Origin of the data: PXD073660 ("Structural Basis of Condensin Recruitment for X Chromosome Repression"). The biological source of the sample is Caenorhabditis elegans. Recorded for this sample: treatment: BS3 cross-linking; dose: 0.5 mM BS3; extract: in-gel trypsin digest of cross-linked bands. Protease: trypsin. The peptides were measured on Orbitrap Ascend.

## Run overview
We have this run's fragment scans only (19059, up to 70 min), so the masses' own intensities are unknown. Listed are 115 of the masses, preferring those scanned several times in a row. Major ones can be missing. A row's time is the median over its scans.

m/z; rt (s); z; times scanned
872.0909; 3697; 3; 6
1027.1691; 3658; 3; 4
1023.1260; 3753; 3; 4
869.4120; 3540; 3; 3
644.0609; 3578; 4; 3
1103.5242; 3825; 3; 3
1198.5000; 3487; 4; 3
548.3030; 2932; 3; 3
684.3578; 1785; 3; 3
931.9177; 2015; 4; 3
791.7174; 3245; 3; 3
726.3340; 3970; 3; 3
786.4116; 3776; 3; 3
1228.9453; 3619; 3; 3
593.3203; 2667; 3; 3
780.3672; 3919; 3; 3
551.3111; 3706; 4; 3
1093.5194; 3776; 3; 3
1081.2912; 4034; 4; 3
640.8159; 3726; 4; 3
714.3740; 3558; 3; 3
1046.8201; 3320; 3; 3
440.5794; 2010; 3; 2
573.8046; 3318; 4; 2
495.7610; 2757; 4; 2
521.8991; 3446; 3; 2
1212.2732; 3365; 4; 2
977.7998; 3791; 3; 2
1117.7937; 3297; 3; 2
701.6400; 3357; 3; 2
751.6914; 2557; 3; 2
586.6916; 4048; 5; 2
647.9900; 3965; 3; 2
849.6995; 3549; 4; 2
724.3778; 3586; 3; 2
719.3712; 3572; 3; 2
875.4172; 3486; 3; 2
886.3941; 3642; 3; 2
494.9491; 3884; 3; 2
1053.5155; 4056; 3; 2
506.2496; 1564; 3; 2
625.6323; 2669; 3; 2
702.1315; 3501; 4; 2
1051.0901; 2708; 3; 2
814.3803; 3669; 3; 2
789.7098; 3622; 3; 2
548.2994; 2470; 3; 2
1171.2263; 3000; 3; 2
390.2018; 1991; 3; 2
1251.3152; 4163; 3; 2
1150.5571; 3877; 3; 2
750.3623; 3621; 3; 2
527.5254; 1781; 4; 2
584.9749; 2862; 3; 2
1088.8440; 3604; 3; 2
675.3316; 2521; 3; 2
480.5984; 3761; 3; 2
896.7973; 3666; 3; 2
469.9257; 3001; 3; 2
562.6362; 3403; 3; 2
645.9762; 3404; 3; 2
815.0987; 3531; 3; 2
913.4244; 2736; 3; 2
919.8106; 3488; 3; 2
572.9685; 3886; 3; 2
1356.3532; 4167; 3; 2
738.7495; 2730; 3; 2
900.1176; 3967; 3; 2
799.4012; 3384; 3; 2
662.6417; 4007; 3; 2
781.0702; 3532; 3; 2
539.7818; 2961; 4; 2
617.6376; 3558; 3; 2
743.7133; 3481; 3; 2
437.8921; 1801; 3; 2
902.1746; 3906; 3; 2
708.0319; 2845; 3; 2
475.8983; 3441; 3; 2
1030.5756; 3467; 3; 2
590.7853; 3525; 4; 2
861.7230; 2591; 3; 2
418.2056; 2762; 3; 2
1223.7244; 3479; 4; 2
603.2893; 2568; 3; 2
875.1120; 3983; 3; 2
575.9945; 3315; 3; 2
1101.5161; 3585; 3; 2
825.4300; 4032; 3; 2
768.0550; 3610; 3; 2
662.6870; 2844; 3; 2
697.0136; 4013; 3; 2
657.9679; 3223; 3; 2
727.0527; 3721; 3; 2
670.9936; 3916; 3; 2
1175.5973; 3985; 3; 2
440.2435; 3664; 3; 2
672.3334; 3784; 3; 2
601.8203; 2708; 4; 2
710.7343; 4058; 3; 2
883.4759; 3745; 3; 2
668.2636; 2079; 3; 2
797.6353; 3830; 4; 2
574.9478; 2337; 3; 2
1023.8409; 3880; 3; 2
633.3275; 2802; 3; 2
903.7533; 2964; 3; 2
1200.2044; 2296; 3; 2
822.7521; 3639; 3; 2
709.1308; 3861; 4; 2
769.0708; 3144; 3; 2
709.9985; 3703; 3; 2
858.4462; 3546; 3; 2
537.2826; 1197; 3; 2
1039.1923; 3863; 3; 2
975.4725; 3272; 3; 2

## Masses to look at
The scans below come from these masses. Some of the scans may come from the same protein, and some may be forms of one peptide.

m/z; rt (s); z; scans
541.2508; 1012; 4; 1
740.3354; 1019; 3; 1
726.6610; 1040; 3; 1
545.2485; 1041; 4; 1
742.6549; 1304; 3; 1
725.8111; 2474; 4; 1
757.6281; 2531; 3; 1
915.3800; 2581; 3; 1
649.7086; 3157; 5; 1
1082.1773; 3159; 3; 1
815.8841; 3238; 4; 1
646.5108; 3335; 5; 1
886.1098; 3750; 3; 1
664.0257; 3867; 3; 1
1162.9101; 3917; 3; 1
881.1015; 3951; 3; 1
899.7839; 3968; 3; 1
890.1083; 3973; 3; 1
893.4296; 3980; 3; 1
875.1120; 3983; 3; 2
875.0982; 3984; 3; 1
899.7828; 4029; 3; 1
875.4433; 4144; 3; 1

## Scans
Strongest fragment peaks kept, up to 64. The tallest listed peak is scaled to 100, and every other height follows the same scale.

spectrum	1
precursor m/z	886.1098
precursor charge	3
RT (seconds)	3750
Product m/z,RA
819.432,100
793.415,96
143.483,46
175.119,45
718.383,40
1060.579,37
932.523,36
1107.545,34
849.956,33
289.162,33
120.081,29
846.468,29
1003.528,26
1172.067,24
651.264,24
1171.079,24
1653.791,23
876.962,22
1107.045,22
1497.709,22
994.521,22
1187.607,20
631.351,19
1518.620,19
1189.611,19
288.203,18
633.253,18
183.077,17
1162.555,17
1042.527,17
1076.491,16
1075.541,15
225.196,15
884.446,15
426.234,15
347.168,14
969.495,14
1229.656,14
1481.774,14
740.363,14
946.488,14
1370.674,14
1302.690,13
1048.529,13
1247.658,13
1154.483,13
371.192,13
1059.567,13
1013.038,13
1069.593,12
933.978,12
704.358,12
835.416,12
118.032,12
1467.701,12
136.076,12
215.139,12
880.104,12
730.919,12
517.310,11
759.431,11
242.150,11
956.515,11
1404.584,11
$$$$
Peptide call: TDSLSM[+15.9949]P[+15.9949]SIQYVLEQLTSNQTLR
P(correct): 45%
Not ruled out: another sequence or form (55%)
Ions assigned:
* 175.119 = y1
* 288.203 = y2
* 517.310 = y4
* 631.351 = y5
* 718.383 = y6
* 819.432 = y7
* 932.523 = y8
* 1060.579 = y9
* 1189.611 = y10
* 1302.690 = y11
* 1003.528 = y17²⁺
* 651.264 = b6
* 1467.701 = b13
* 994.521 = y17-H2O²⁺
* 633.253 = b6-H2O
* 880.104 = prec-H2O³⁺
* 371.192 = internal LEQ
* 704.358 = internal P[+15.9949]SIQYV
* 136.076 = imm. Y

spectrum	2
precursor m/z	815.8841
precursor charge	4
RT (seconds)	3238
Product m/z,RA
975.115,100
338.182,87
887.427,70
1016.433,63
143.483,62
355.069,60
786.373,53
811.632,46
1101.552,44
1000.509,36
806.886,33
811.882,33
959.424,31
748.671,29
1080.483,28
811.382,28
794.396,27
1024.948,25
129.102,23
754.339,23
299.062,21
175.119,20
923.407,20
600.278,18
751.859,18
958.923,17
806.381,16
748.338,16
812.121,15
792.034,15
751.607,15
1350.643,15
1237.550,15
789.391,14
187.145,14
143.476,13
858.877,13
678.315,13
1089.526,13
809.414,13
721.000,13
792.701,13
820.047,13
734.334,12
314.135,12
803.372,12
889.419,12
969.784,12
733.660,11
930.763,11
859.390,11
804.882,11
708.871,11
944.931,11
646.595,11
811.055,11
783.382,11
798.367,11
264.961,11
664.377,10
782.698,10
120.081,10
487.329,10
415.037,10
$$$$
Peptide call: AADDRNETGRPATP[+15.9949]TM[+15.9949]EADKTLTSVFDYR
P(correct): 35%
Not ruled out: another sequence or form (65%)
Ions assigned:
* 175.119 = y1
* 338.182 = y2
* 600.278 = y4
* 786.373 = y6
* 887.427 = y7
* 1000.509 = y8
* 1101.552 = y9
* 751.607 = y26⁴⁺
* 678.315 = b13²⁺
* 858.877 = b16²⁺
* 923.407 = b17²⁺
* 958.923 = b18²⁺
* 1016.433 = b19²⁺
* 1080.483 = b20²⁺
* 754.339 = b21³⁺
* 792.034 = b22³⁺
* 975.115 = b27³⁺
* 944.931 = y16-NH3²⁺
* 1237.550 = b12-NH3
* 811.382 = prec-H2O⁴⁺
* 811.632 = prec-NH3⁴⁺
* 120.081 = imm. F
* 751.859 = y26⁴⁺+i
* 811.882 = prec-NH3⁴⁺+i
* 959.424 = b18²⁺+i

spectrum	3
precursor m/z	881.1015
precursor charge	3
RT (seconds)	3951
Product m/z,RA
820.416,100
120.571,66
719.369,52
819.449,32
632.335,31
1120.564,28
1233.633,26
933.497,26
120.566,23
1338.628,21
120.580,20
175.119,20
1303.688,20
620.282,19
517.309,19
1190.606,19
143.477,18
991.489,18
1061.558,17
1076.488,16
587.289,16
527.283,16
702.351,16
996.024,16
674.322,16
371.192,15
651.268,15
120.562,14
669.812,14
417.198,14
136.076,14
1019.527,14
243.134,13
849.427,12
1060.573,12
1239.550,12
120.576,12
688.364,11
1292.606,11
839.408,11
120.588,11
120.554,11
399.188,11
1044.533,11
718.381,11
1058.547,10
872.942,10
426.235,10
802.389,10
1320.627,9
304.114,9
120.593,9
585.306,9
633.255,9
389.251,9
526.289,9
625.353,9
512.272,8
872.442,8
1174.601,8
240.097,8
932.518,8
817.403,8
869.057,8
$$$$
Peptide call: TDSLSM[+15.9949]PSIQYVLEQLTSN[+0.9840]QTLR
P(correct): 95%
Ions assigned:
* 175.119 = y1
* 389.251 = y3
* 517.309 = y4
* 632.335 = y5
* 719.369 = y6
* 820.416 = y7
* 933.497 = y8
* 1061.558 = y9
* 1190.606 = y10
* 1303.688 = y11
* 996.024 = y17²⁺
* 304.114 = b3
* 417.198 = b4
* 651.268 = b6
* 1076.488 = b10
* 1239.550 = b11
* 1338.628 = b12
* 1044.533 = y9-NH3
* 587.289 = y10-NH3²⁺
* 399.188 = b4-H2O
* 633.255 = b6-H2O
* 1320.627 = b12-H2O
* 243.134 = internal LE
* 371.192 = internal LEQ
* 426.235 = internal PSIQ
* 688.364 = internal PSIQYV
* 136.076 = imm. Y

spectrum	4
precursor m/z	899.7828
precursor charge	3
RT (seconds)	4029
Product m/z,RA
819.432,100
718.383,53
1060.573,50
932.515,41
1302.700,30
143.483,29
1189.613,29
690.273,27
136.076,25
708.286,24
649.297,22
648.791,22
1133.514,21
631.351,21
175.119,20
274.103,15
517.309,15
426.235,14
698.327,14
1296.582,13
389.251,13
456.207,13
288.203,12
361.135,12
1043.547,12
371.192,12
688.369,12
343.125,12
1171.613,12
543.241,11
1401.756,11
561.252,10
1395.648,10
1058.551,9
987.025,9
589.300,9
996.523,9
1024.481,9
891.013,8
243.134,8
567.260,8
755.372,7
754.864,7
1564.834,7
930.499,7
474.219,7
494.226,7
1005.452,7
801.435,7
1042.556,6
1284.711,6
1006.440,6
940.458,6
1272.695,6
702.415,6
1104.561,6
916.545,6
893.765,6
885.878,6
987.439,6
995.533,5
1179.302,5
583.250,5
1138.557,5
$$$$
Relative to scan 3, this peptide measures about 56.04 Da heavier. The peaks in common include scan 3's y1, y3 and y4.
Peptide call: TD[+57.0215]SLSM[+15.9949]PSIQYVLEQLTSNQTLR
P(correct): 60%
Not ruled out: [+57.0215]-TDSLSM[+15.9949]PSIQYVLEQLTSNQTLR (5%); another sequence or form (35%)
These differ only in where the modification sits.
Ions assigned (best match):
* 175.119 = y1
* 288.203 = y2
* 389.251 = y3
* 517.309 = y4
* 631.351 = y5
* 718.383 = y6
* 819.432 = y7
* 932.515 = y8
* 1060.573 = y9
* 1189.613 = y10
* 1302.700 = y11
* 1401.756 = y12
* 1564.834 = y13
* 995.533 = y17²⁺
* 274.103 = b2
* 361.135 = b3
* 474.219 = b4
* 561.252 = b5
* 708.286 = b6
* 1005.452 = b9
* 1133.514 = b10
* 1296.582 = b11
* 1395.648 = b12
* 1042.556 = y9-H2O
* 1043.547 = y9-NH3
* 1171.613 = y10-H2O
* 987.025 = y17-NH3²⁺
* 343.125 = b3-H2O
* 456.207 = b4-H2O
* 543.241 = b5-H2O
* 690.273 = b6-H2O
* 987.439 = b9-H2O
* 243.134 = internal LE
* 371.192 = internal LEQ
* 426.235 = internal PSIQ
* 589.300 = internal PSIQY
* 688.369 = internal PSIQYV
* 136.076 = imm. Y

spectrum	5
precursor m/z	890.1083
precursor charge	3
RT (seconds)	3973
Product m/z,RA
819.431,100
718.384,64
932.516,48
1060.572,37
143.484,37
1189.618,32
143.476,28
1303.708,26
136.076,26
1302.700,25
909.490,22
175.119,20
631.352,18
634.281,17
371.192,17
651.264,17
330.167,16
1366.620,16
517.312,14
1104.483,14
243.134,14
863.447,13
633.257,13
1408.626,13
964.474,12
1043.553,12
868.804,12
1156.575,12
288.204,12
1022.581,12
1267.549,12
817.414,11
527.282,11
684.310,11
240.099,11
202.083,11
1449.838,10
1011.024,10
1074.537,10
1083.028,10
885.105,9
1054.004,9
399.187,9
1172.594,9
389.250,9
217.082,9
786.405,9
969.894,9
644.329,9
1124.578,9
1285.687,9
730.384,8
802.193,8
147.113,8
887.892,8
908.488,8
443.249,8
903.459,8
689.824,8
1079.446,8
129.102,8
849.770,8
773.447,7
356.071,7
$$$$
Compared with scan 3, the neutral mass is about 27.02 Da heavier. The peaks in common include scan 3's b6, y1, y3 and y4.
Peptide call: TDSLSM[+15.9949]PS[+27.9949]IQYVLEQLTSNQTLR
P(correct): 85%
Not ruled out: another sequence or form (15%)
Ions assigned:
* 175.119 = y1
* 288.204 = y2
* 389.250 = y3
* 517.312 = y4
* 631.352 = y5
* 718.384 = y6
* 819.431 = y7
* 932.516 = y8
* 1060.572 = y9
* 1189.618 = y10
* 1302.700 = y11
* 217.082 = b2
* 651.264 = b6
* 1104.483 = b10
* 1267.549 = b11
* 1366.620 = b12
* 1043.553 = y9-NH3
* 1172.594 = y10-NH3
* 1285.687 = y11-NH3
* 1074.537 = y18-NH3²⁺
* 399.187 = b4-H2O
* 633.257 = b6-H2O
* 202.083 = internal SN
* 243.134 = internal LE
* 371.192 = internal LEQ
* 136.076 = imm. Y
* 1303.708 = y11+i

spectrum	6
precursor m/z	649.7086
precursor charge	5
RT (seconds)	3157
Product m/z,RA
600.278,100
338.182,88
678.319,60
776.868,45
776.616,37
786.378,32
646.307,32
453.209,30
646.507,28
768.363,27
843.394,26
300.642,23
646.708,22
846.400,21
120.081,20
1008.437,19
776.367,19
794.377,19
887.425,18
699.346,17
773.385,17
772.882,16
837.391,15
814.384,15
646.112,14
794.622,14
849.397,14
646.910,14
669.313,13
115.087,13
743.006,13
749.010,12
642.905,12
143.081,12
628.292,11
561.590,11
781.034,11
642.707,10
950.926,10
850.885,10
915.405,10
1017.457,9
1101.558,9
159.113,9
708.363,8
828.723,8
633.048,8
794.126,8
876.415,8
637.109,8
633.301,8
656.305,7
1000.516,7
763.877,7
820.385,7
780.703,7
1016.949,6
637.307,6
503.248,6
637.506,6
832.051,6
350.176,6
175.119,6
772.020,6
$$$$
Peptide call: AADDRNETGRPATPTM[+15.9949]EADKTLTSVFDYR
P(correct): 99%
Ions assigned:
* 175.119 = y1
* 338.182 = y2
* 453.209 = y3
* 600.278 = y4
* 300.642 = y4²⁺
* 699.346 = y5
* 350.176 = y5²⁺
* 786.378 = y6
* 887.425 = y7
* 1000.516 = y8
* 1101.558 = y9
* 708.363 = y12²⁺
* 772.882 = y13²⁺
* 846.400 = y14²⁺
* 143.081 = b2
* 678.319 = b13²⁺
* 850.885 = b16²⁺
* 915.405 = b17²⁺
* 950.926 = b18²⁺
* 1008.437 = b19²⁺
* 749.010 = b21³⁺
* 820.385 = b23³⁺
* 849.397 = b24³⁺
* 768.363 = y6-H2O
* 763.877 = y13-H2O²⁺
* 837.391 = y14-H2O²⁺
* 669.313 = b13-H2O²⁺
* 115.087 = a2
* 646.112 = prec-H2O⁵⁺
* 646.307 = prec-NH3⁵⁺
* 120.081 = imm. F
* 646.507 = prec-NH3⁵⁺+i
* 646.708 = prec-NH3⁵⁺+2i
* 646.910 = prec-NH3⁵⁺+3i
* 773.385 = y13²⁺+i

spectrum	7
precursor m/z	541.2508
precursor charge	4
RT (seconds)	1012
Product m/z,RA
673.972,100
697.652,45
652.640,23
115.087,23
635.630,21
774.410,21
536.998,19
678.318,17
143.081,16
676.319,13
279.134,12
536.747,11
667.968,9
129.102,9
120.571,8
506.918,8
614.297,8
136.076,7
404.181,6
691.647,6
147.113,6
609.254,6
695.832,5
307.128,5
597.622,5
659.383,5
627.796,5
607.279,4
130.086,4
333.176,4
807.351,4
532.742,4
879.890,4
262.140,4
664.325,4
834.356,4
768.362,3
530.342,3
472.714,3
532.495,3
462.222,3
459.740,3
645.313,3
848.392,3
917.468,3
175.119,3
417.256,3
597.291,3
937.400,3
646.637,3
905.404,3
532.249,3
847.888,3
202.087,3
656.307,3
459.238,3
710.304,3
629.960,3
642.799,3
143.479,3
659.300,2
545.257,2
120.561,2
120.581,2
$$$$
Peptide call: AADDRNETGRPATPTM[+15.9949]EADK
P(correct): 99%
Ions assigned:
* 147.113 = y1
* 262.140 = y2
* 333.176 = y3
* 462.222 = y4
* 609.254 = y5
* 710.304 = y6
* 807.351 = y7
* 404.181 = y7²⁺
* 645.313 = y12²⁺
* 695.832 = y13²⁺
* 545.257 = y15³⁺
* 597.291 = y16³⁺
* 635.630 = y17³⁺
* 673.972 = y18³⁺
* 697.652 = y19³⁺
* 143.081 = b2
* 627.796 = b12²⁺
* 678.318 = b13²⁺
* 129.102 = y1-H2O
* 130.086 = y1-NH3
* 768.362 = b15-H2O²⁺
* 115.087 = a2
* 536.747 = prec-H2O⁴⁺
* 536.998 = prec-NH3⁴⁺
* 597.622 = y16³⁺+i

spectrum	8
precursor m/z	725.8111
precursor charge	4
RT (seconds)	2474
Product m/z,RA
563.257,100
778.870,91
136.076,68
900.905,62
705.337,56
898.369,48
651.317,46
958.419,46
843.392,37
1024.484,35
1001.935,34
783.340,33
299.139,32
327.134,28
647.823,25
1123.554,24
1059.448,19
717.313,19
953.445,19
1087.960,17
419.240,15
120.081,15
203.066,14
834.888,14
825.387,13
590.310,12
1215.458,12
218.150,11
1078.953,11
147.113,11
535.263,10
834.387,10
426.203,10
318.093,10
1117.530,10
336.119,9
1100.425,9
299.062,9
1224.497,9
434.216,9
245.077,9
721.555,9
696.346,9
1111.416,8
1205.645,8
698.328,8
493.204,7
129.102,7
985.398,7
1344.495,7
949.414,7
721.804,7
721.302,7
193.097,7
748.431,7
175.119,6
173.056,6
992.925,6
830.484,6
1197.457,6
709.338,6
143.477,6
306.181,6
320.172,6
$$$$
Peptide call: RYGGEYGDSDDEFDDSFDRQSIQAK
P(correct): 99%
Ions assigned:
* 147.113 = y1
* 218.150 = y2
* 830.484 = y7
* 590.310 = y10²⁺
* 647.823 = y11²⁺
* 705.337 = y12²⁺
* 778.870 = y13²⁺
* 843.392 = y14²⁺
* 900.905 = y15²⁺
* 958.419 = y16²⁺
* 1001.935 = y17²⁺
* 1059.448 = y18²⁺
* 1087.960 = y19²⁺
* 320.172 = b2
* 434.216 = b4
* 563.257 = b5
* 783.340 = b7
* 898.369 = b8
* 985.398 = b9
* 493.204 = b9²⁺
* 1100.425 = b10
* 1215.458 = b11
* 1344.495 = b12
* 129.102 = y1-H2O
* 834.387 = y14-H2O²⁺
* 949.414 = y16-H2O²⁺
* 992.925 = y17-H2O²⁺
* 1078.953 = y19-H2O²⁺
* 535.263 = a5
* 721.302 = prec-H2O⁴⁺
* 721.555 = prec-NH3⁴⁺
* 173.056 = internal GD
* 203.066 = internal DS
* 245.077 = internal DE
* 318.093 = internal DSD
* 336.119 = internal YGD
* 120.081 = imm. F
* 136.076 = imm. Y
* 721.804 = prec-NH3⁴⁺+i
* 834.888 = y14-H2O²⁺+i

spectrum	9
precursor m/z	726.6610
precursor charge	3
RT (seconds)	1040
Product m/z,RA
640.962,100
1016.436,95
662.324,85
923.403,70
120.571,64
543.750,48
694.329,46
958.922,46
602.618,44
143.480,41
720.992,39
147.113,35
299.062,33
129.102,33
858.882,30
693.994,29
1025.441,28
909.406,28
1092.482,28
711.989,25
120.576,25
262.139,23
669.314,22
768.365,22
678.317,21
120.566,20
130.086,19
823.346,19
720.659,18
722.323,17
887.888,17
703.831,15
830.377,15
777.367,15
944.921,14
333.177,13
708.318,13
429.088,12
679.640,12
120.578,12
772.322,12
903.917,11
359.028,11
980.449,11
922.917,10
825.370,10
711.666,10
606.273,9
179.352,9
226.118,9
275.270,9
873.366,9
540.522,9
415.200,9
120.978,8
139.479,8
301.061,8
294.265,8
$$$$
Compared with scan 7, this peptide measures about 15.99 Da heavier. The peaks in common include that scan's b13²⁺, y1, y2 and y3. Shifted by that mass, divided by the ion's charge: that scan's y7 to 823.346, y13²⁺ to 703.831, y17³⁺ to 640.962.
Peptide call: AADDRNETGRPATPTM[+31.9898]EADK
P(correct): 90%
Ions assigned:
* 147.113 = y1
* 262.139 = y2
* 333.177 = y3
* 823.346 = y7
* 1092.482 = y10
* 703.831 = y13²⁺
* 825.370 = y15²⁺
* 640.962 = y17³⁺
* 772.322 = b7
* 873.366 = b8
* 543.750 = b10²⁺
* 678.317 = b13²⁺
* 777.367 = b15²⁺
* 858.882 = b16²⁺
* 923.403 = b17²⁺
* 958.922 = b18²⁺
* 1016.436 = b19²⁺
* 129.102 = y1-H2O
* 130.086 = y1-NH3
* 669.314 = b13-H2O²⁺
* 720.659 = prec-H2O³⁺
* 720.992 = prec-NH3³⁺

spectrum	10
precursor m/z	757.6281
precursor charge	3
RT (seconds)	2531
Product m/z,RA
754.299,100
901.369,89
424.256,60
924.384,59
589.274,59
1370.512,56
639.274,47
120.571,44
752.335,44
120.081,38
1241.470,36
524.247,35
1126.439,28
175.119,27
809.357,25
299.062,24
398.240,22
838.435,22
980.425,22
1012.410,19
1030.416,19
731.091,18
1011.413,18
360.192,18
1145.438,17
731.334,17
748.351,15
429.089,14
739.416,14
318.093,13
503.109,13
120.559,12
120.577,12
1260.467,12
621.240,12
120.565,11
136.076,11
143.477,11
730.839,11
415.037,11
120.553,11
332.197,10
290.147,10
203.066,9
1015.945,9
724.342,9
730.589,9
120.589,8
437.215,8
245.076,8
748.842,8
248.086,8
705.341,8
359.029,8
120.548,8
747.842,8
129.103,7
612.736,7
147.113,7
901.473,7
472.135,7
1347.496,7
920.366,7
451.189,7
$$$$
Peptide call: [+26.0157]-RYGGEYGDSDDEFDDSFDR
P(correct): 60%
Not ruled out: another sequence or form (40%)
Ions assigned:
* 175.119 = y1
* 290.147 = y2
* 437.215 = y3
* 524.247 = y4
* 639.274 = y5
* 754.299 = y6
* 901.369 = y7
* 451.189 = y7²⁺
* 1030.416 = y8
* 1145.438 = y9
* 1260.467 = y10
* 1347.496 = y11
* 589.274 = b5
* 752.335 = b6
* 809.357 = b7
* 924.384 = b8
* 1011.413 = b9
* 1126.439 = b10
* 1241.470 = b11
* 621.240 = b11²⁺
* 1370.512 = b12
* 1012.410 = y8-H2O
* 724.342 = a6
* 203.066 = internal DS
* 245.076 = internal DE
* 318.093 = internal DSD
* 120.081 = imm. F
* 136.076 = imm. Y

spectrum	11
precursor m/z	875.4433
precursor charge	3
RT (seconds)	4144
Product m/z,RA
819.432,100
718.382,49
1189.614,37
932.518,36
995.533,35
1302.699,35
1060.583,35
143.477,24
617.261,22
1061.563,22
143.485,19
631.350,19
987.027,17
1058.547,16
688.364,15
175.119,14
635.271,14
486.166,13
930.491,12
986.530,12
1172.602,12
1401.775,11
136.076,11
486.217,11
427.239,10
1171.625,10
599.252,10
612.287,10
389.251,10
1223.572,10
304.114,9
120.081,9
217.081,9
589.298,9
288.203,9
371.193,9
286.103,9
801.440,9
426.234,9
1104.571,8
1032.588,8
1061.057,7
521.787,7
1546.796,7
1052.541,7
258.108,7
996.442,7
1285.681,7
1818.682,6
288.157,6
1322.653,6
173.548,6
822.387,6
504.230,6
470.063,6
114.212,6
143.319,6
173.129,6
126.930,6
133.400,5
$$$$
Relative to scan 3, this peptide measures about 16.97 Da lighter. The peaks in common include that scan's b3, y1 and y3.
Peptide call: TDSLSMPSIQYVLEQLTSNQTLR
P(correct): 99%
Ions assigned:
* 175.119 = y1
* 288.203 = y2
* 389.251 = y3
* 631.350 = y5
* 718.382 = y6
* 819.432 = y7
* 932.518 = y8
* 1060.583 = y9
* 1189.614 = y10
* 1302.699 = y11
* 1401.775 = y12
* 995.533 = y17²⁺
* 1061.057 = y18²⁺
* 1104.571 = y19²⁺
* 217.081 = b2
* 304.114 = b3
* 504.230 = b5
* 635.271 = b6
* 1223.572 = b11
* 521.787 = y9-H2O²⁺
* 1172.602 = y10-NH3
* 1285.681 = y11-NH3
* 986.530 = y17-H2O²⁺
* 987.027 = y17-NH3²⁺
* 1052.541 = y18-NH3²⁺
* 286.103 = b3-H2O
* 486.217 = b5-H2O
* 617.261 = b6-H2O
* 258.108 = internal EQ
* 288.157 = internal SLS
* 371.193 = internal LEQ
* 426.234 = internal PSIQ
* 589.298 = internal PSIQY
* 688.364 = internal PSIQYV
* 136.076 = imm. Y

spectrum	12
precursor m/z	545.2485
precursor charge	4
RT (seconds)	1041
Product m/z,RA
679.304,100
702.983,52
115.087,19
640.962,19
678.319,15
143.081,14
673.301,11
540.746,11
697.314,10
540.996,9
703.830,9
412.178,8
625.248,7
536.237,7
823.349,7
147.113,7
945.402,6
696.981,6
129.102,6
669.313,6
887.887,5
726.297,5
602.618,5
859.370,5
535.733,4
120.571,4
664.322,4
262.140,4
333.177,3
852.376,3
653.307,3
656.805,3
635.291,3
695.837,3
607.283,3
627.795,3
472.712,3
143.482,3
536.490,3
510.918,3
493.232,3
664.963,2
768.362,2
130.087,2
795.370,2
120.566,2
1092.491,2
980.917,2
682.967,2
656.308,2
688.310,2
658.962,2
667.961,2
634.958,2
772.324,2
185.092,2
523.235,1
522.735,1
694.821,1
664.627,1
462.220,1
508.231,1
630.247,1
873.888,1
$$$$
The same neutral mass as scan 9, at another charge and at about the same time. Recurring here: scan 9's b13²⁺, y1, y2, y3, y7, y10, y13²⁺ and y17³⁺.
Peptide call: AADDRNETGRPATPTM[+31.9898]EADK
P(correct): 90%
Ions assigned:
* 147.113 = y1
* 262.140 = y2
* 333.177 = y3
* 462.220 = y4
* 625.248 = y5
* 726.297 = y6
* 823.349 = y7
* 412.178 = y7²⁺
* 1092.491 = y10
* 653.307 = y12²⁺
* 703.830 = y13²⁺
* 602.618 = y16³⁺
* 640.962 = y17³⁺
* 679.304 = y18³⁺
* 702.983 = y19³⁺
* 143.081 = b2
* 772.324 = b7
* 627.795 = b12²⁺
* 678.319 = b13²⁺
* 129.102 = y1-H2O
* 130.087 = y1-NH3
* 694.821 = y13-H2O²⁺
* 669.313 = b13-H2O²⁺
* 115.087 = a2
* 540.746 = prec-H2O⁴⁺
* 540.996 = prec-NH3⁴⁺

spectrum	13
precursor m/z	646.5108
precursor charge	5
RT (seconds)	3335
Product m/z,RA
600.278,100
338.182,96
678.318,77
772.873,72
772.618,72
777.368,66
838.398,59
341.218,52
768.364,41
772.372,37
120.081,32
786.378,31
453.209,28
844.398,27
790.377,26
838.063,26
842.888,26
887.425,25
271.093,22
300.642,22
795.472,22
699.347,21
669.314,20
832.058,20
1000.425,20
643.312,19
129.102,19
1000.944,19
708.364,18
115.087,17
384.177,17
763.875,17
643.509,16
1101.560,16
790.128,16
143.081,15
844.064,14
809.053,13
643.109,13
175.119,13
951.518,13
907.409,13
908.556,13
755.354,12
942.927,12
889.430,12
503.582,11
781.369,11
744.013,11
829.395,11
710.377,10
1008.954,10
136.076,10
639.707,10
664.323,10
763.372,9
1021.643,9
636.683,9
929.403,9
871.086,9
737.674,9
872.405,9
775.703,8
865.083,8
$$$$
Relative to scan 6, this peptide measures about 15.99 Da lighter. Recurring here: that scan's y3, y4, y4²⁺, y5, y6, y7, y9 and y12²⁺. Shifted by that mass, divided by the ion's charge: scan 6's b16²⁺ to 842.888, b17²⁺ to 907.409, b18²⁺ to 942.927, b24³⁺ to 844.064, y14²⁺ to 838.398.
Peptide call: AADDRNETGRPATPTMEADKTLTSVFDYR
P(correct): 99%
Ions assigned:
* 175.119 = y1
* 338.182 = y2
* 453.209 = y3
* 600.278 = y4
* 300.642 = y4²⁺
* 699.347 = y5
* 786.378 = y6
* 887.425 = y7
* 1101.560 = y9
* 708.364 = y12²⁺
* 838.398 = y14²⁺
* 143.081 = b2
* 678.318 = b13²⁺
* 777.368 = b15²⁺
* 842.888 = b16²⁺
* 907.409 = b17²⁺
* 942.927 = b18²⁺
* 781.369 = b22³⁺
* 844.064 = b24³⁺
* 768.364 = y6-H2O
* 664.323 = y11-NH3²⁺
* 763.875 = y13-H2O²⁺
* 829.395 = y14-H2O²⁺
* 669.314 = b13-H2O²⁺
* 115.087 = a2
* 643.109 = prec-NH3⁵⁺
* 120.081 = imm. F
* 136.076 = imm. Y
* 643.312 = prec-NH3⁵⁺+i
* 643.509 = prec-NH3⁵⁺+2i
* 844.398 = b24³⁺+i

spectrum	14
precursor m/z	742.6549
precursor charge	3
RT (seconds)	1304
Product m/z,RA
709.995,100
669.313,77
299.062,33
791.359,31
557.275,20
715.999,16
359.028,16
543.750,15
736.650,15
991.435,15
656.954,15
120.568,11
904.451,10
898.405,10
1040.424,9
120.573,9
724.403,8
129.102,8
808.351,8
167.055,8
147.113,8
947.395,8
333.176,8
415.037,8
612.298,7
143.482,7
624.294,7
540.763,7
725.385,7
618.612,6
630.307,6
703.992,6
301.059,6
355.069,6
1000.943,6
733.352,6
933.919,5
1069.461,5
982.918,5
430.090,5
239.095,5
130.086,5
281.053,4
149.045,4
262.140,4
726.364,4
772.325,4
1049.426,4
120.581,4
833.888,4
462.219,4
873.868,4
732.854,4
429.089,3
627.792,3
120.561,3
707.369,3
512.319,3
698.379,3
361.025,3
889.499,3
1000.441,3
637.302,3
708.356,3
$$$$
Against scan 12, the neutral mass is about 47.98 Da heavier. The peaks in common include scan 12's b7, b12²⁺, y1, y2, y3 and y4. Shifted by that mass, divided by the ion's charge: scan 12's y17³⁺ to 656.954.
Peptide call: AADDRNETGRPAT[+79.9663]PTMEADK
P(correct): 90%
Ions assigned:
* 147.113 = y1
* 262.140 = y2
* 333.176 = y3
* 462.219 = y4
* 791.359 = y7
* 656.954 = y17³⁺
* 772.325 = b7
* 543.750 = b10²⁺
* 627.792 = b12²⁺
* 947.395 = b17²⁺
* 982.918 = b18²⁺
* 1040.424 = b19²⁺
* 129.102 = y1-H2O
* 130.086 = y1-NH3
* 1069.461 = b10-NH3
* 669.313 = b13-H3PO4²⁺
* 808.351 = b15-H2O²⁺
* 833.888 = b16-H3PO4²⁺
* 873.868 = b16-H2O²⁺
* 898.405 = b17-H3PO4²⁺
* 933.919 = b18-H3PO4²⁺
* 991.435 = b19-H3PO4²⁺
* 709.995 = prec-H3PO4³⁺
* 736.650 = prec-H2O³⁺

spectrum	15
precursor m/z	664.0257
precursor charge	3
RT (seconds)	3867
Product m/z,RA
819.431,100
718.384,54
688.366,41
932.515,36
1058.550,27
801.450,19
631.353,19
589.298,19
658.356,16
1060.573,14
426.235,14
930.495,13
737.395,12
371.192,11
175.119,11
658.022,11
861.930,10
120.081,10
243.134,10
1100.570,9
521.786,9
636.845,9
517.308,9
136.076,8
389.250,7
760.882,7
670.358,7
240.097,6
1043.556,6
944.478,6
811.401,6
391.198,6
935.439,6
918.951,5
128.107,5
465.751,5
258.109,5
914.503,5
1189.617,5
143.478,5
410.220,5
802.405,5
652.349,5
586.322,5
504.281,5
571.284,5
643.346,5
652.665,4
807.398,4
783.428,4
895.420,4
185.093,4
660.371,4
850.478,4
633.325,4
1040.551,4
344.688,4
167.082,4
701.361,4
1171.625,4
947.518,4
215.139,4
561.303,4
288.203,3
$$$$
Compared with scan 11, this peptide measures about 634.25 Da lighter. Recurring here: scan 11's y2, y3, y5, y6, y7, y8, y9 and y10.
Peptide call: PSIQYVLEQLTSNQTLR
P(correct): 99%
Ions assigned:
* 175.119 = y1
* 288.203 = y2
* 389.250 = y3
* 517.308 = y4
* 631.353 = y5
* 718.384 = y6
* 819.431 = y7
* 410.220 = y7²⁺
* 932.515 = y8
* 1060.573 = y9
* 1189.617 = y10
* 185.093 = b2
* 426.235 = b4
* 589.298 = b5
* 688.366 = b6
* 801.450 = b7
* 930.495 = b8
* 1058.550 = b9
* 1171.625 = b10
* 701.361 = y6-NH3
* 802.405 = y7-NH3
* 914.503 = y8-H2O
* 1043.556 = y9-NH3
* 521.786 = y9-H2O²⁺
* 643.346 = y11-NH3²⁺
* 167.082 = b2-H2O
* 571.284 = b5-H2O
* 670.358 = b6-H2O
* 561.303 = a5
* 660.371 = a6
* 658.022 = prec-H2O³⁺
* 215.139 = internal LT
* 240.097 = internal EQ-H2O
* 243.134 = internal LE
* 258.109 = internal EQ
* 371.192 = internal LEQ
* 391.198 = internal QYV
* 504.281 = internal IQYV
* 136.076 = imm. Y
* 658.356 = prec-H2O³⁺+i

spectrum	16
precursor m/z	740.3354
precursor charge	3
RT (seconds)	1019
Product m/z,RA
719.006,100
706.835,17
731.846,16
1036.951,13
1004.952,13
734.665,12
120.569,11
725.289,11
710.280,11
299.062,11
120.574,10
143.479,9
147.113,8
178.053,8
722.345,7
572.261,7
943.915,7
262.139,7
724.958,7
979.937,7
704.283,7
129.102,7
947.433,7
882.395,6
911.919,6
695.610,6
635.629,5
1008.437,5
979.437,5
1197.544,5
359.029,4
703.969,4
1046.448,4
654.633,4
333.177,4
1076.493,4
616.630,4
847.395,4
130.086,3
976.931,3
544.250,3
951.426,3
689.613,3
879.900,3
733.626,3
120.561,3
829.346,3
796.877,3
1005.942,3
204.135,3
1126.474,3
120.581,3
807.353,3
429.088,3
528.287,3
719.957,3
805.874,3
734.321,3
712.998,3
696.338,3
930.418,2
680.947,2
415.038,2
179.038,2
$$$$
Peptide call: [+57.0215]-AADDRNETGRPATPTM[+15.9949]EADK
P(correct): 15%
Not ruled out: AAD[+57.0215]DRNETGRPATPTM[+15.9949]EADK (5%); AADDRNE[+57.0215]TGRPATPTM[+15.9949]EADK (5%); AADD[+57.0215]RNETGRPATPTM[+15.9949]EADK (5%); another sequence or form (70%)
These differ only in where the modification sits.
Ions assigned (best match):
* 147.113 = y1
* 262.139 = y2
* 333.177 = y3
* 807.353 = y7
* 979.437 = y9
* 1076.493 = y10
* 635.629 = y17³⁺
* 829.346 = b7
* 572.261 = b10²⁺
* 706.835 = b13²⁺
* 805.874 = b15²⁺
* 943.915 = b17²⁺
* 1036.951 = b19²⁺
* 129.102 = y1-H2O
* 130.086 = y1-NH3
* 1126.474 = b10-NH3
* 796.877 = b15-H2O²⁺
* 719.006 = prec-CH4SO³⁺
* 734.665 = prec-NH3³⁺

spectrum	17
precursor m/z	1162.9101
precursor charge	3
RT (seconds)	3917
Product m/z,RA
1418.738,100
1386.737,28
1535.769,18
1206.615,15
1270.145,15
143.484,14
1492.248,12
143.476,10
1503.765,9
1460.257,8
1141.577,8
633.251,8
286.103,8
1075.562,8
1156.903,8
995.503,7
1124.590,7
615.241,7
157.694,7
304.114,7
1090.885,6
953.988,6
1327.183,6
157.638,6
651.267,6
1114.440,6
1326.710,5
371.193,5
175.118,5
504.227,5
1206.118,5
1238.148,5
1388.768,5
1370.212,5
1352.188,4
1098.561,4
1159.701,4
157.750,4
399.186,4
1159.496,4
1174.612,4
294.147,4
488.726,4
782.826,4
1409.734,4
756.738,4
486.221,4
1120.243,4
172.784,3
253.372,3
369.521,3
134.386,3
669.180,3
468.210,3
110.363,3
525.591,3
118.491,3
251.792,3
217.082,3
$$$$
Compared with scan 5, this peptide measures about 818.41 Da heavier. The peaks in common include that scan's b2, b6 and y1.
Peptide call: TDSLSM[+15.9949]PSIQYVLEQLTSNQTLRM[+15.9949]NNTTIR
P(correct): 90%
Ions assigned:
* 175.118 = y1
* 953.988 = y16²⁺
* 1124.590 = y19²⁺
* 1206.118 = y20²⁺
* 1270.145 = y21²⁺
* 1326.710 = y22²⁺
* 1370.212 = y23²⁺
* 1418.738 = y24²⁺
* 1492.248 = y25²⁺
* 1535.769 = y26²⁺
* 1090.885 = y28³⁺
* 217.082 = b2
* 304.114 = b3
* 504.227 = b5
* 651.267 = b6
* 1238.148 = y21-CH4SO²⁺
* 1386.737 = y24-CH4SO²⁺
* 1409.734 = y24-H2O²⁺
* 1460.257 = y25-CH4SO²⁺
* 1503.765 = y26-CH4SO²⁺
* 286.103 = b3-H2O
* 399.186 = b4-H2O
* 486.221 = b5-H2O
* 633.251 = b6-H2O
* 1141.577 = prec-CH4SO³⁺
* 1156.903 = prec-H2O³⁺
* 371.193 = internal LEQ

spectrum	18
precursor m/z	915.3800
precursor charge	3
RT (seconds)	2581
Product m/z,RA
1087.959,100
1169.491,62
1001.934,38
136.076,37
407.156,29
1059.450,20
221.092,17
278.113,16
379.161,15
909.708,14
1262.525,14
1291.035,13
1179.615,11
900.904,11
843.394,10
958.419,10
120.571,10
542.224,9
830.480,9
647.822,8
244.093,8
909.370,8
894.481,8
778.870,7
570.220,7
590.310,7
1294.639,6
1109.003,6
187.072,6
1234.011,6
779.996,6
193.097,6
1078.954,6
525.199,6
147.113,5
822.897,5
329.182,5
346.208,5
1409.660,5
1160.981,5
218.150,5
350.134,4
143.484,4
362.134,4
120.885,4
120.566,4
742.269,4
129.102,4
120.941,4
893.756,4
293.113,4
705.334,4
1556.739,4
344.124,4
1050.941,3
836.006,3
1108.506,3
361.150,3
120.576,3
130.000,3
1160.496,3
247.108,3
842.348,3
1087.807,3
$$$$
Against scan 8, this peptide measures about 156.10 Da lighter. Recurring here: that scan's y12²⁺, y13²⁺, y14²⁺, y15²⁺, y16²⁺, y17²⁺, y18²⁺ and y19²⁺. Moved by the same mass: that scan's b4 to 278.113 (b3 here), b5 to 407.156 (b4 here), b8 to 742.269 (b7 here).
Peptide call: YGGEYGDSDDEFDDSFDRQSIQAK
P(correct): 99%
Ions assigned:
* 147.113 = y1
* 218.150 = y2
* 346.208 = y3
* 830.480 = y7
* 1179.615 = y10
* 590.310 = y10²⁺
* 1294.639 = y11
* 647.822 = y11²⁺
* 1409.660 = y12
* 705.334 = y12²⁺
* 1556.739 = y13
* 778.870 = y13²⁺
* 843.394 = y14²⁺
* 900.904 = y15²⁺
* 958.419 = y16²⁺
* 1001.934 = y17²⁺
* 1059.450 = y18²⁺
* 1087.959 = y19²⁺
* 1169.491 = y20²⁺
* 1234.011 = y21²⁺
* 1262.525 = y22²⁺
* 1291.035 = y23²⁺
* 221.092 = b2
* 278.113 = b3
* 407.156 = b4
* 570.220 = b5
* 742.269 = b7
* 129.102 = y1-H2O
* 329.182 = y3-NH3
* 1050.941 = y18-NH3²⁺
* 1078.954 = y19-H2O²⁺
* 1160.981 = y20-NH3²⁺
* 193.097 = a2
* 379.161 = a4
* 542.224 = a5
* 909.370 = prec-H2O³⁺
* 909.708 = prec-NH3³⁺
* 187.072 = internal GE
* 244.093 = internal GGE
* 293.113 = internal EY
* 350.134 = internal GEY
* 136.076 = imm. Y

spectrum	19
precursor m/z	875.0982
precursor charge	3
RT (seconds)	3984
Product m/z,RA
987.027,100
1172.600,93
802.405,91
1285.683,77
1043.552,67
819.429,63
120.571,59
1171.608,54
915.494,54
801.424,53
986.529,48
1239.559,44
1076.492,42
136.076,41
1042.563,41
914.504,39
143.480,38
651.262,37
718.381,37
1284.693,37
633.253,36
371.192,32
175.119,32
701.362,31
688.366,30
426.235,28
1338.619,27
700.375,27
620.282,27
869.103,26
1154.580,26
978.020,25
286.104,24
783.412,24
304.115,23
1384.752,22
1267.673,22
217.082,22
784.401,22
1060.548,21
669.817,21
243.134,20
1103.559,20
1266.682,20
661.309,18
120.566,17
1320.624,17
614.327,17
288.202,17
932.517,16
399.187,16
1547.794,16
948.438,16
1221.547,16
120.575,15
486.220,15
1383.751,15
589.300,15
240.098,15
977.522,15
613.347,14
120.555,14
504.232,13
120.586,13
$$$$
Peptide call: no peptide assigned

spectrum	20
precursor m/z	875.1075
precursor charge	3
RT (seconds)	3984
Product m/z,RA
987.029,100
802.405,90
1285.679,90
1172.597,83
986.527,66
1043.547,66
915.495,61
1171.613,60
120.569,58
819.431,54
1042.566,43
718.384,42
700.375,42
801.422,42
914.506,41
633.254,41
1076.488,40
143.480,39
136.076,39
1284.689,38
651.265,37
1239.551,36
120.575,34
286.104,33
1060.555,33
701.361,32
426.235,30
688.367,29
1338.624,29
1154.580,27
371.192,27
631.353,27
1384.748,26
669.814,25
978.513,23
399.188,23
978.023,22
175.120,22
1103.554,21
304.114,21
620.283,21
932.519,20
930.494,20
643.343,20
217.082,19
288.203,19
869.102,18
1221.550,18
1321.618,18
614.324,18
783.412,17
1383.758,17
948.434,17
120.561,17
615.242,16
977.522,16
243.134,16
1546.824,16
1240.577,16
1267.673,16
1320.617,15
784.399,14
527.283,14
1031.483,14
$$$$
Peptide call: not identified

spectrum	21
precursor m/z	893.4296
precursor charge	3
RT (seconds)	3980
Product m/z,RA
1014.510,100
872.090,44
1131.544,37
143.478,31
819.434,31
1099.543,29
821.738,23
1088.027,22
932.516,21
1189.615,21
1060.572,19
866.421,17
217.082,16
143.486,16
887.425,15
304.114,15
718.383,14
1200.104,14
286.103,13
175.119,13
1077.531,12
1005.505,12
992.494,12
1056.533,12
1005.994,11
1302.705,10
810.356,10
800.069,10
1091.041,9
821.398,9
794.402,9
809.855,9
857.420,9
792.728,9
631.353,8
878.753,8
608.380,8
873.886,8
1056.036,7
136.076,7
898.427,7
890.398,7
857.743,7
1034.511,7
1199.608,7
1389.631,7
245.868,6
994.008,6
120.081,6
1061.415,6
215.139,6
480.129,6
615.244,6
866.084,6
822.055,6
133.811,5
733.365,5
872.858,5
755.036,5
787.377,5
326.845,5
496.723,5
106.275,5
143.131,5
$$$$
Peptide call: unknown

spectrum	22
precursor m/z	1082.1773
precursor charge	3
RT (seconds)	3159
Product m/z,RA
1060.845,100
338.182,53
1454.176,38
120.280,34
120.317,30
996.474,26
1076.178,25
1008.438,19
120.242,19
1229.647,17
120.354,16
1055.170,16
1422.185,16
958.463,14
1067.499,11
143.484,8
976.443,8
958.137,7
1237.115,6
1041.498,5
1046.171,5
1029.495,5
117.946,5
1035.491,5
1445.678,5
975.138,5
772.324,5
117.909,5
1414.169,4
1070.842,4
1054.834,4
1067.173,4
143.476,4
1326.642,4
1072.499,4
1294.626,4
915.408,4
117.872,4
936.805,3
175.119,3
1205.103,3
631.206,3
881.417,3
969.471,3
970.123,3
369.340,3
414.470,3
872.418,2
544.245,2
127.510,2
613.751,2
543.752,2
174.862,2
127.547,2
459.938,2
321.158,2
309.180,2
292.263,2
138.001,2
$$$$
Peptide call: AADDRNETGRPATPTM[+15.9949]EADKTLTSVFDYR
P(correct): 40%
Not ruled out: another sequence or form (60%)
Ions assigned:
* 175.119 = y1
* 338.182 = y2
* 1229.647 = y10
* 1237.115 = y22²⁺
* 996.474 = y26³⁺
* 772.324 = b7
* 543.752 = b10²⁺
* 915.408 = b17²⁺
* 1008.438 = b19²⁺
* 1072.499 = b20²⁺
* 1454.176 = b27²⁺
* 321.158 = y2-NH3
* 1205.103 = y22-CH4SO²⁺
* 1445.678 = b27-NH3²⁺
* 1060.845 = prec-CH4SO³⁺
* 1076.178 = prec-H2O³⁺

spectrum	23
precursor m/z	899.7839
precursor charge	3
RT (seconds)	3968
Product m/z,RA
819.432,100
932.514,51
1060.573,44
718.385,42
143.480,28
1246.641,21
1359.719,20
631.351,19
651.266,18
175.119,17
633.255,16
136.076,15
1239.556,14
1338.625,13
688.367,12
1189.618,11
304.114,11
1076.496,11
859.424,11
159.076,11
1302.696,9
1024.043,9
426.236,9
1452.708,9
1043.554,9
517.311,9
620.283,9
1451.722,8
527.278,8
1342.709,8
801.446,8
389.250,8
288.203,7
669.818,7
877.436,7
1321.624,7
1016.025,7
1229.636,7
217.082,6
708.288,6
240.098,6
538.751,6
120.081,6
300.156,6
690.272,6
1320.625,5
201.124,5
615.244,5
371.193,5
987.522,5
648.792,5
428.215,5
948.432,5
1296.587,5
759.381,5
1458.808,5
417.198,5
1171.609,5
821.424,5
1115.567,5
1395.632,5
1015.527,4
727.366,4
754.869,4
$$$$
Relative to scan 5, this peptide measures about 29.03 Da heavier. Recurring here: that scan's y2, y3, y4, y5, y6, y7, y8 and y9.
Peptide call: TDSLSM[+15.9949]PSIQYVLE[+57.0215]QLTSNQTLR
P(correct): 80%
Not ruled out: another sequence or form (20%)
Ions assigned:
* 175.119 = y1
* 288.203 = y2
* 389.250 = y3
* 517.311 = y4
* 631.351 = y5
* 718.385 = y6
* 819.432 = y7
* 932.514 = y8
* 1060.573 = y9
* 1246.641 = y10
* 1359.719 = y11
* 1024.043 = y17²⁺
* 217.082 = b2
* 304.114 = b3
* 417.198 = b4
* 651.266 = b6
* 948.432 = b9
* 1076.496 = b10
* 1239.556 = b11
* 1338.625 = b12
* 1451.722 = b13
* 1043.554 = y9-NH3
* 1342.709 = y11-NH3
* 1015.527 = y17-NH3²⁺
* 633.255 = b6-H2O
* 1320.625 = b12-H2O
* 201.124 = internal SL
* 300.156 = internal LE[+57.0215]
* 426.236 = internal PSIQ
* 428.215 = internal LE[+57.0215]Q
* 527.278 = internal VLE[+57.0215]Q
* 688.367 = internal PSIQYV
* 136.076 = imm. Y
* 1016.025 = y17-NH3²⁺+i
* 1321.624 = b12-H2O+i

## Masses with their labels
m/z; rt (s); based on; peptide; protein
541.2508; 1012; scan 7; AADDRNETGRPATPTM[+15.9949]EADK; dpy-26
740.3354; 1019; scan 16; [+57.0215]-AADDRNETGRPATPTM[+15.9949]EADK (only a guess); dpy-26, if the peptide is right
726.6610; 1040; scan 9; AADDRNETGRPATPTM[+31.9898]EADK; dpy-26
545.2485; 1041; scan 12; AADDRNETGRPATPTM[+31.9898]EADK; dpy-26
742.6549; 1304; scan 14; AADDRNETGRPAT[+79.9663]PTMEADK; dpy-26
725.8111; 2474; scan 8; RYGGEYGDSDDEFDDSFDRQSIQAK; dpy-26
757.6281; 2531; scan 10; [+26.0157]-RYGGEYGDSDDEFDDSFDR (uncertain); dpy-26, if the peptide is right
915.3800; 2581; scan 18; YGGEYGDSDDEFDDSFDRQSIQAK; dpy-26
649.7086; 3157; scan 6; AADDRNETGRPATPTM[+15.9949]EADKTLTSVFDYR; dpy-26
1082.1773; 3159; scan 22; AADDRNETGRPATPTM[+15.9949]EADKTLTSVFDYR (only a guess); dpy-26, if the peptide is right
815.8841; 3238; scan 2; AADDRNETGRPATP[+15.9949]TM[+15.9949]EADKTLTSVFDYR (only a guess); dpy-26, if the peptide is right
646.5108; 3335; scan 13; AADDRNETGRPATPTMEADKTLTSVFDYR; dpy-26
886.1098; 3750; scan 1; TDSLSM[+15.9949]P[+15.9949]SIQYVLEQLTSNQTLR (only a guess); dpy-26, if the peptide is right
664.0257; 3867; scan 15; PSIQYVLEQLTSNQTLR; dpy-26
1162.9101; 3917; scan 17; TDSLSM[+15.9949]PSIQYVLEQLTSNQTLRM[+15.9949]NNTTIR; dpy-26
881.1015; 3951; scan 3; TDSLSM[+15.9949]PSIQYVLEQLTSN[+0.9840]QTLR; dpy-26
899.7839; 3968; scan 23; TDSLSM[+15.9949]PSIQYVLE[+57.0215]QLTSNQTLR (uncertain); dpy-26, if the peptide is right
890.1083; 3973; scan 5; TDSLSM[+15.9949]PS[+27.9949]IQYVLEQLTSNQTLR; dpy-26
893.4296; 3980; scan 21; unknown; -
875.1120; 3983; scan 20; unknown; -
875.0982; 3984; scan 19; unknown; -
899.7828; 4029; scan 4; TD[+57.0215]SLSM[+15.9949]PSIQYVLEQLTSNQTLR (uncertain); dpy-26, if the peptide is right
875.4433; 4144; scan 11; TDSLSMPSIQYVLEQLTSNQTLR; dpy-26

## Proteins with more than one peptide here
- Scans 3, 5, 6, 7, 8, 9, 11, 12, 13, 14, 15, 17 and 18: 7 peptides of Condensin complex subunit dpy-26 (dpy-26, G5EGE9). These scans cover residues 977-1001 and 1018-1076 of its 1263 residues. Scans 1, 2, 4, 10, 16, 22 and 23 may belong here too.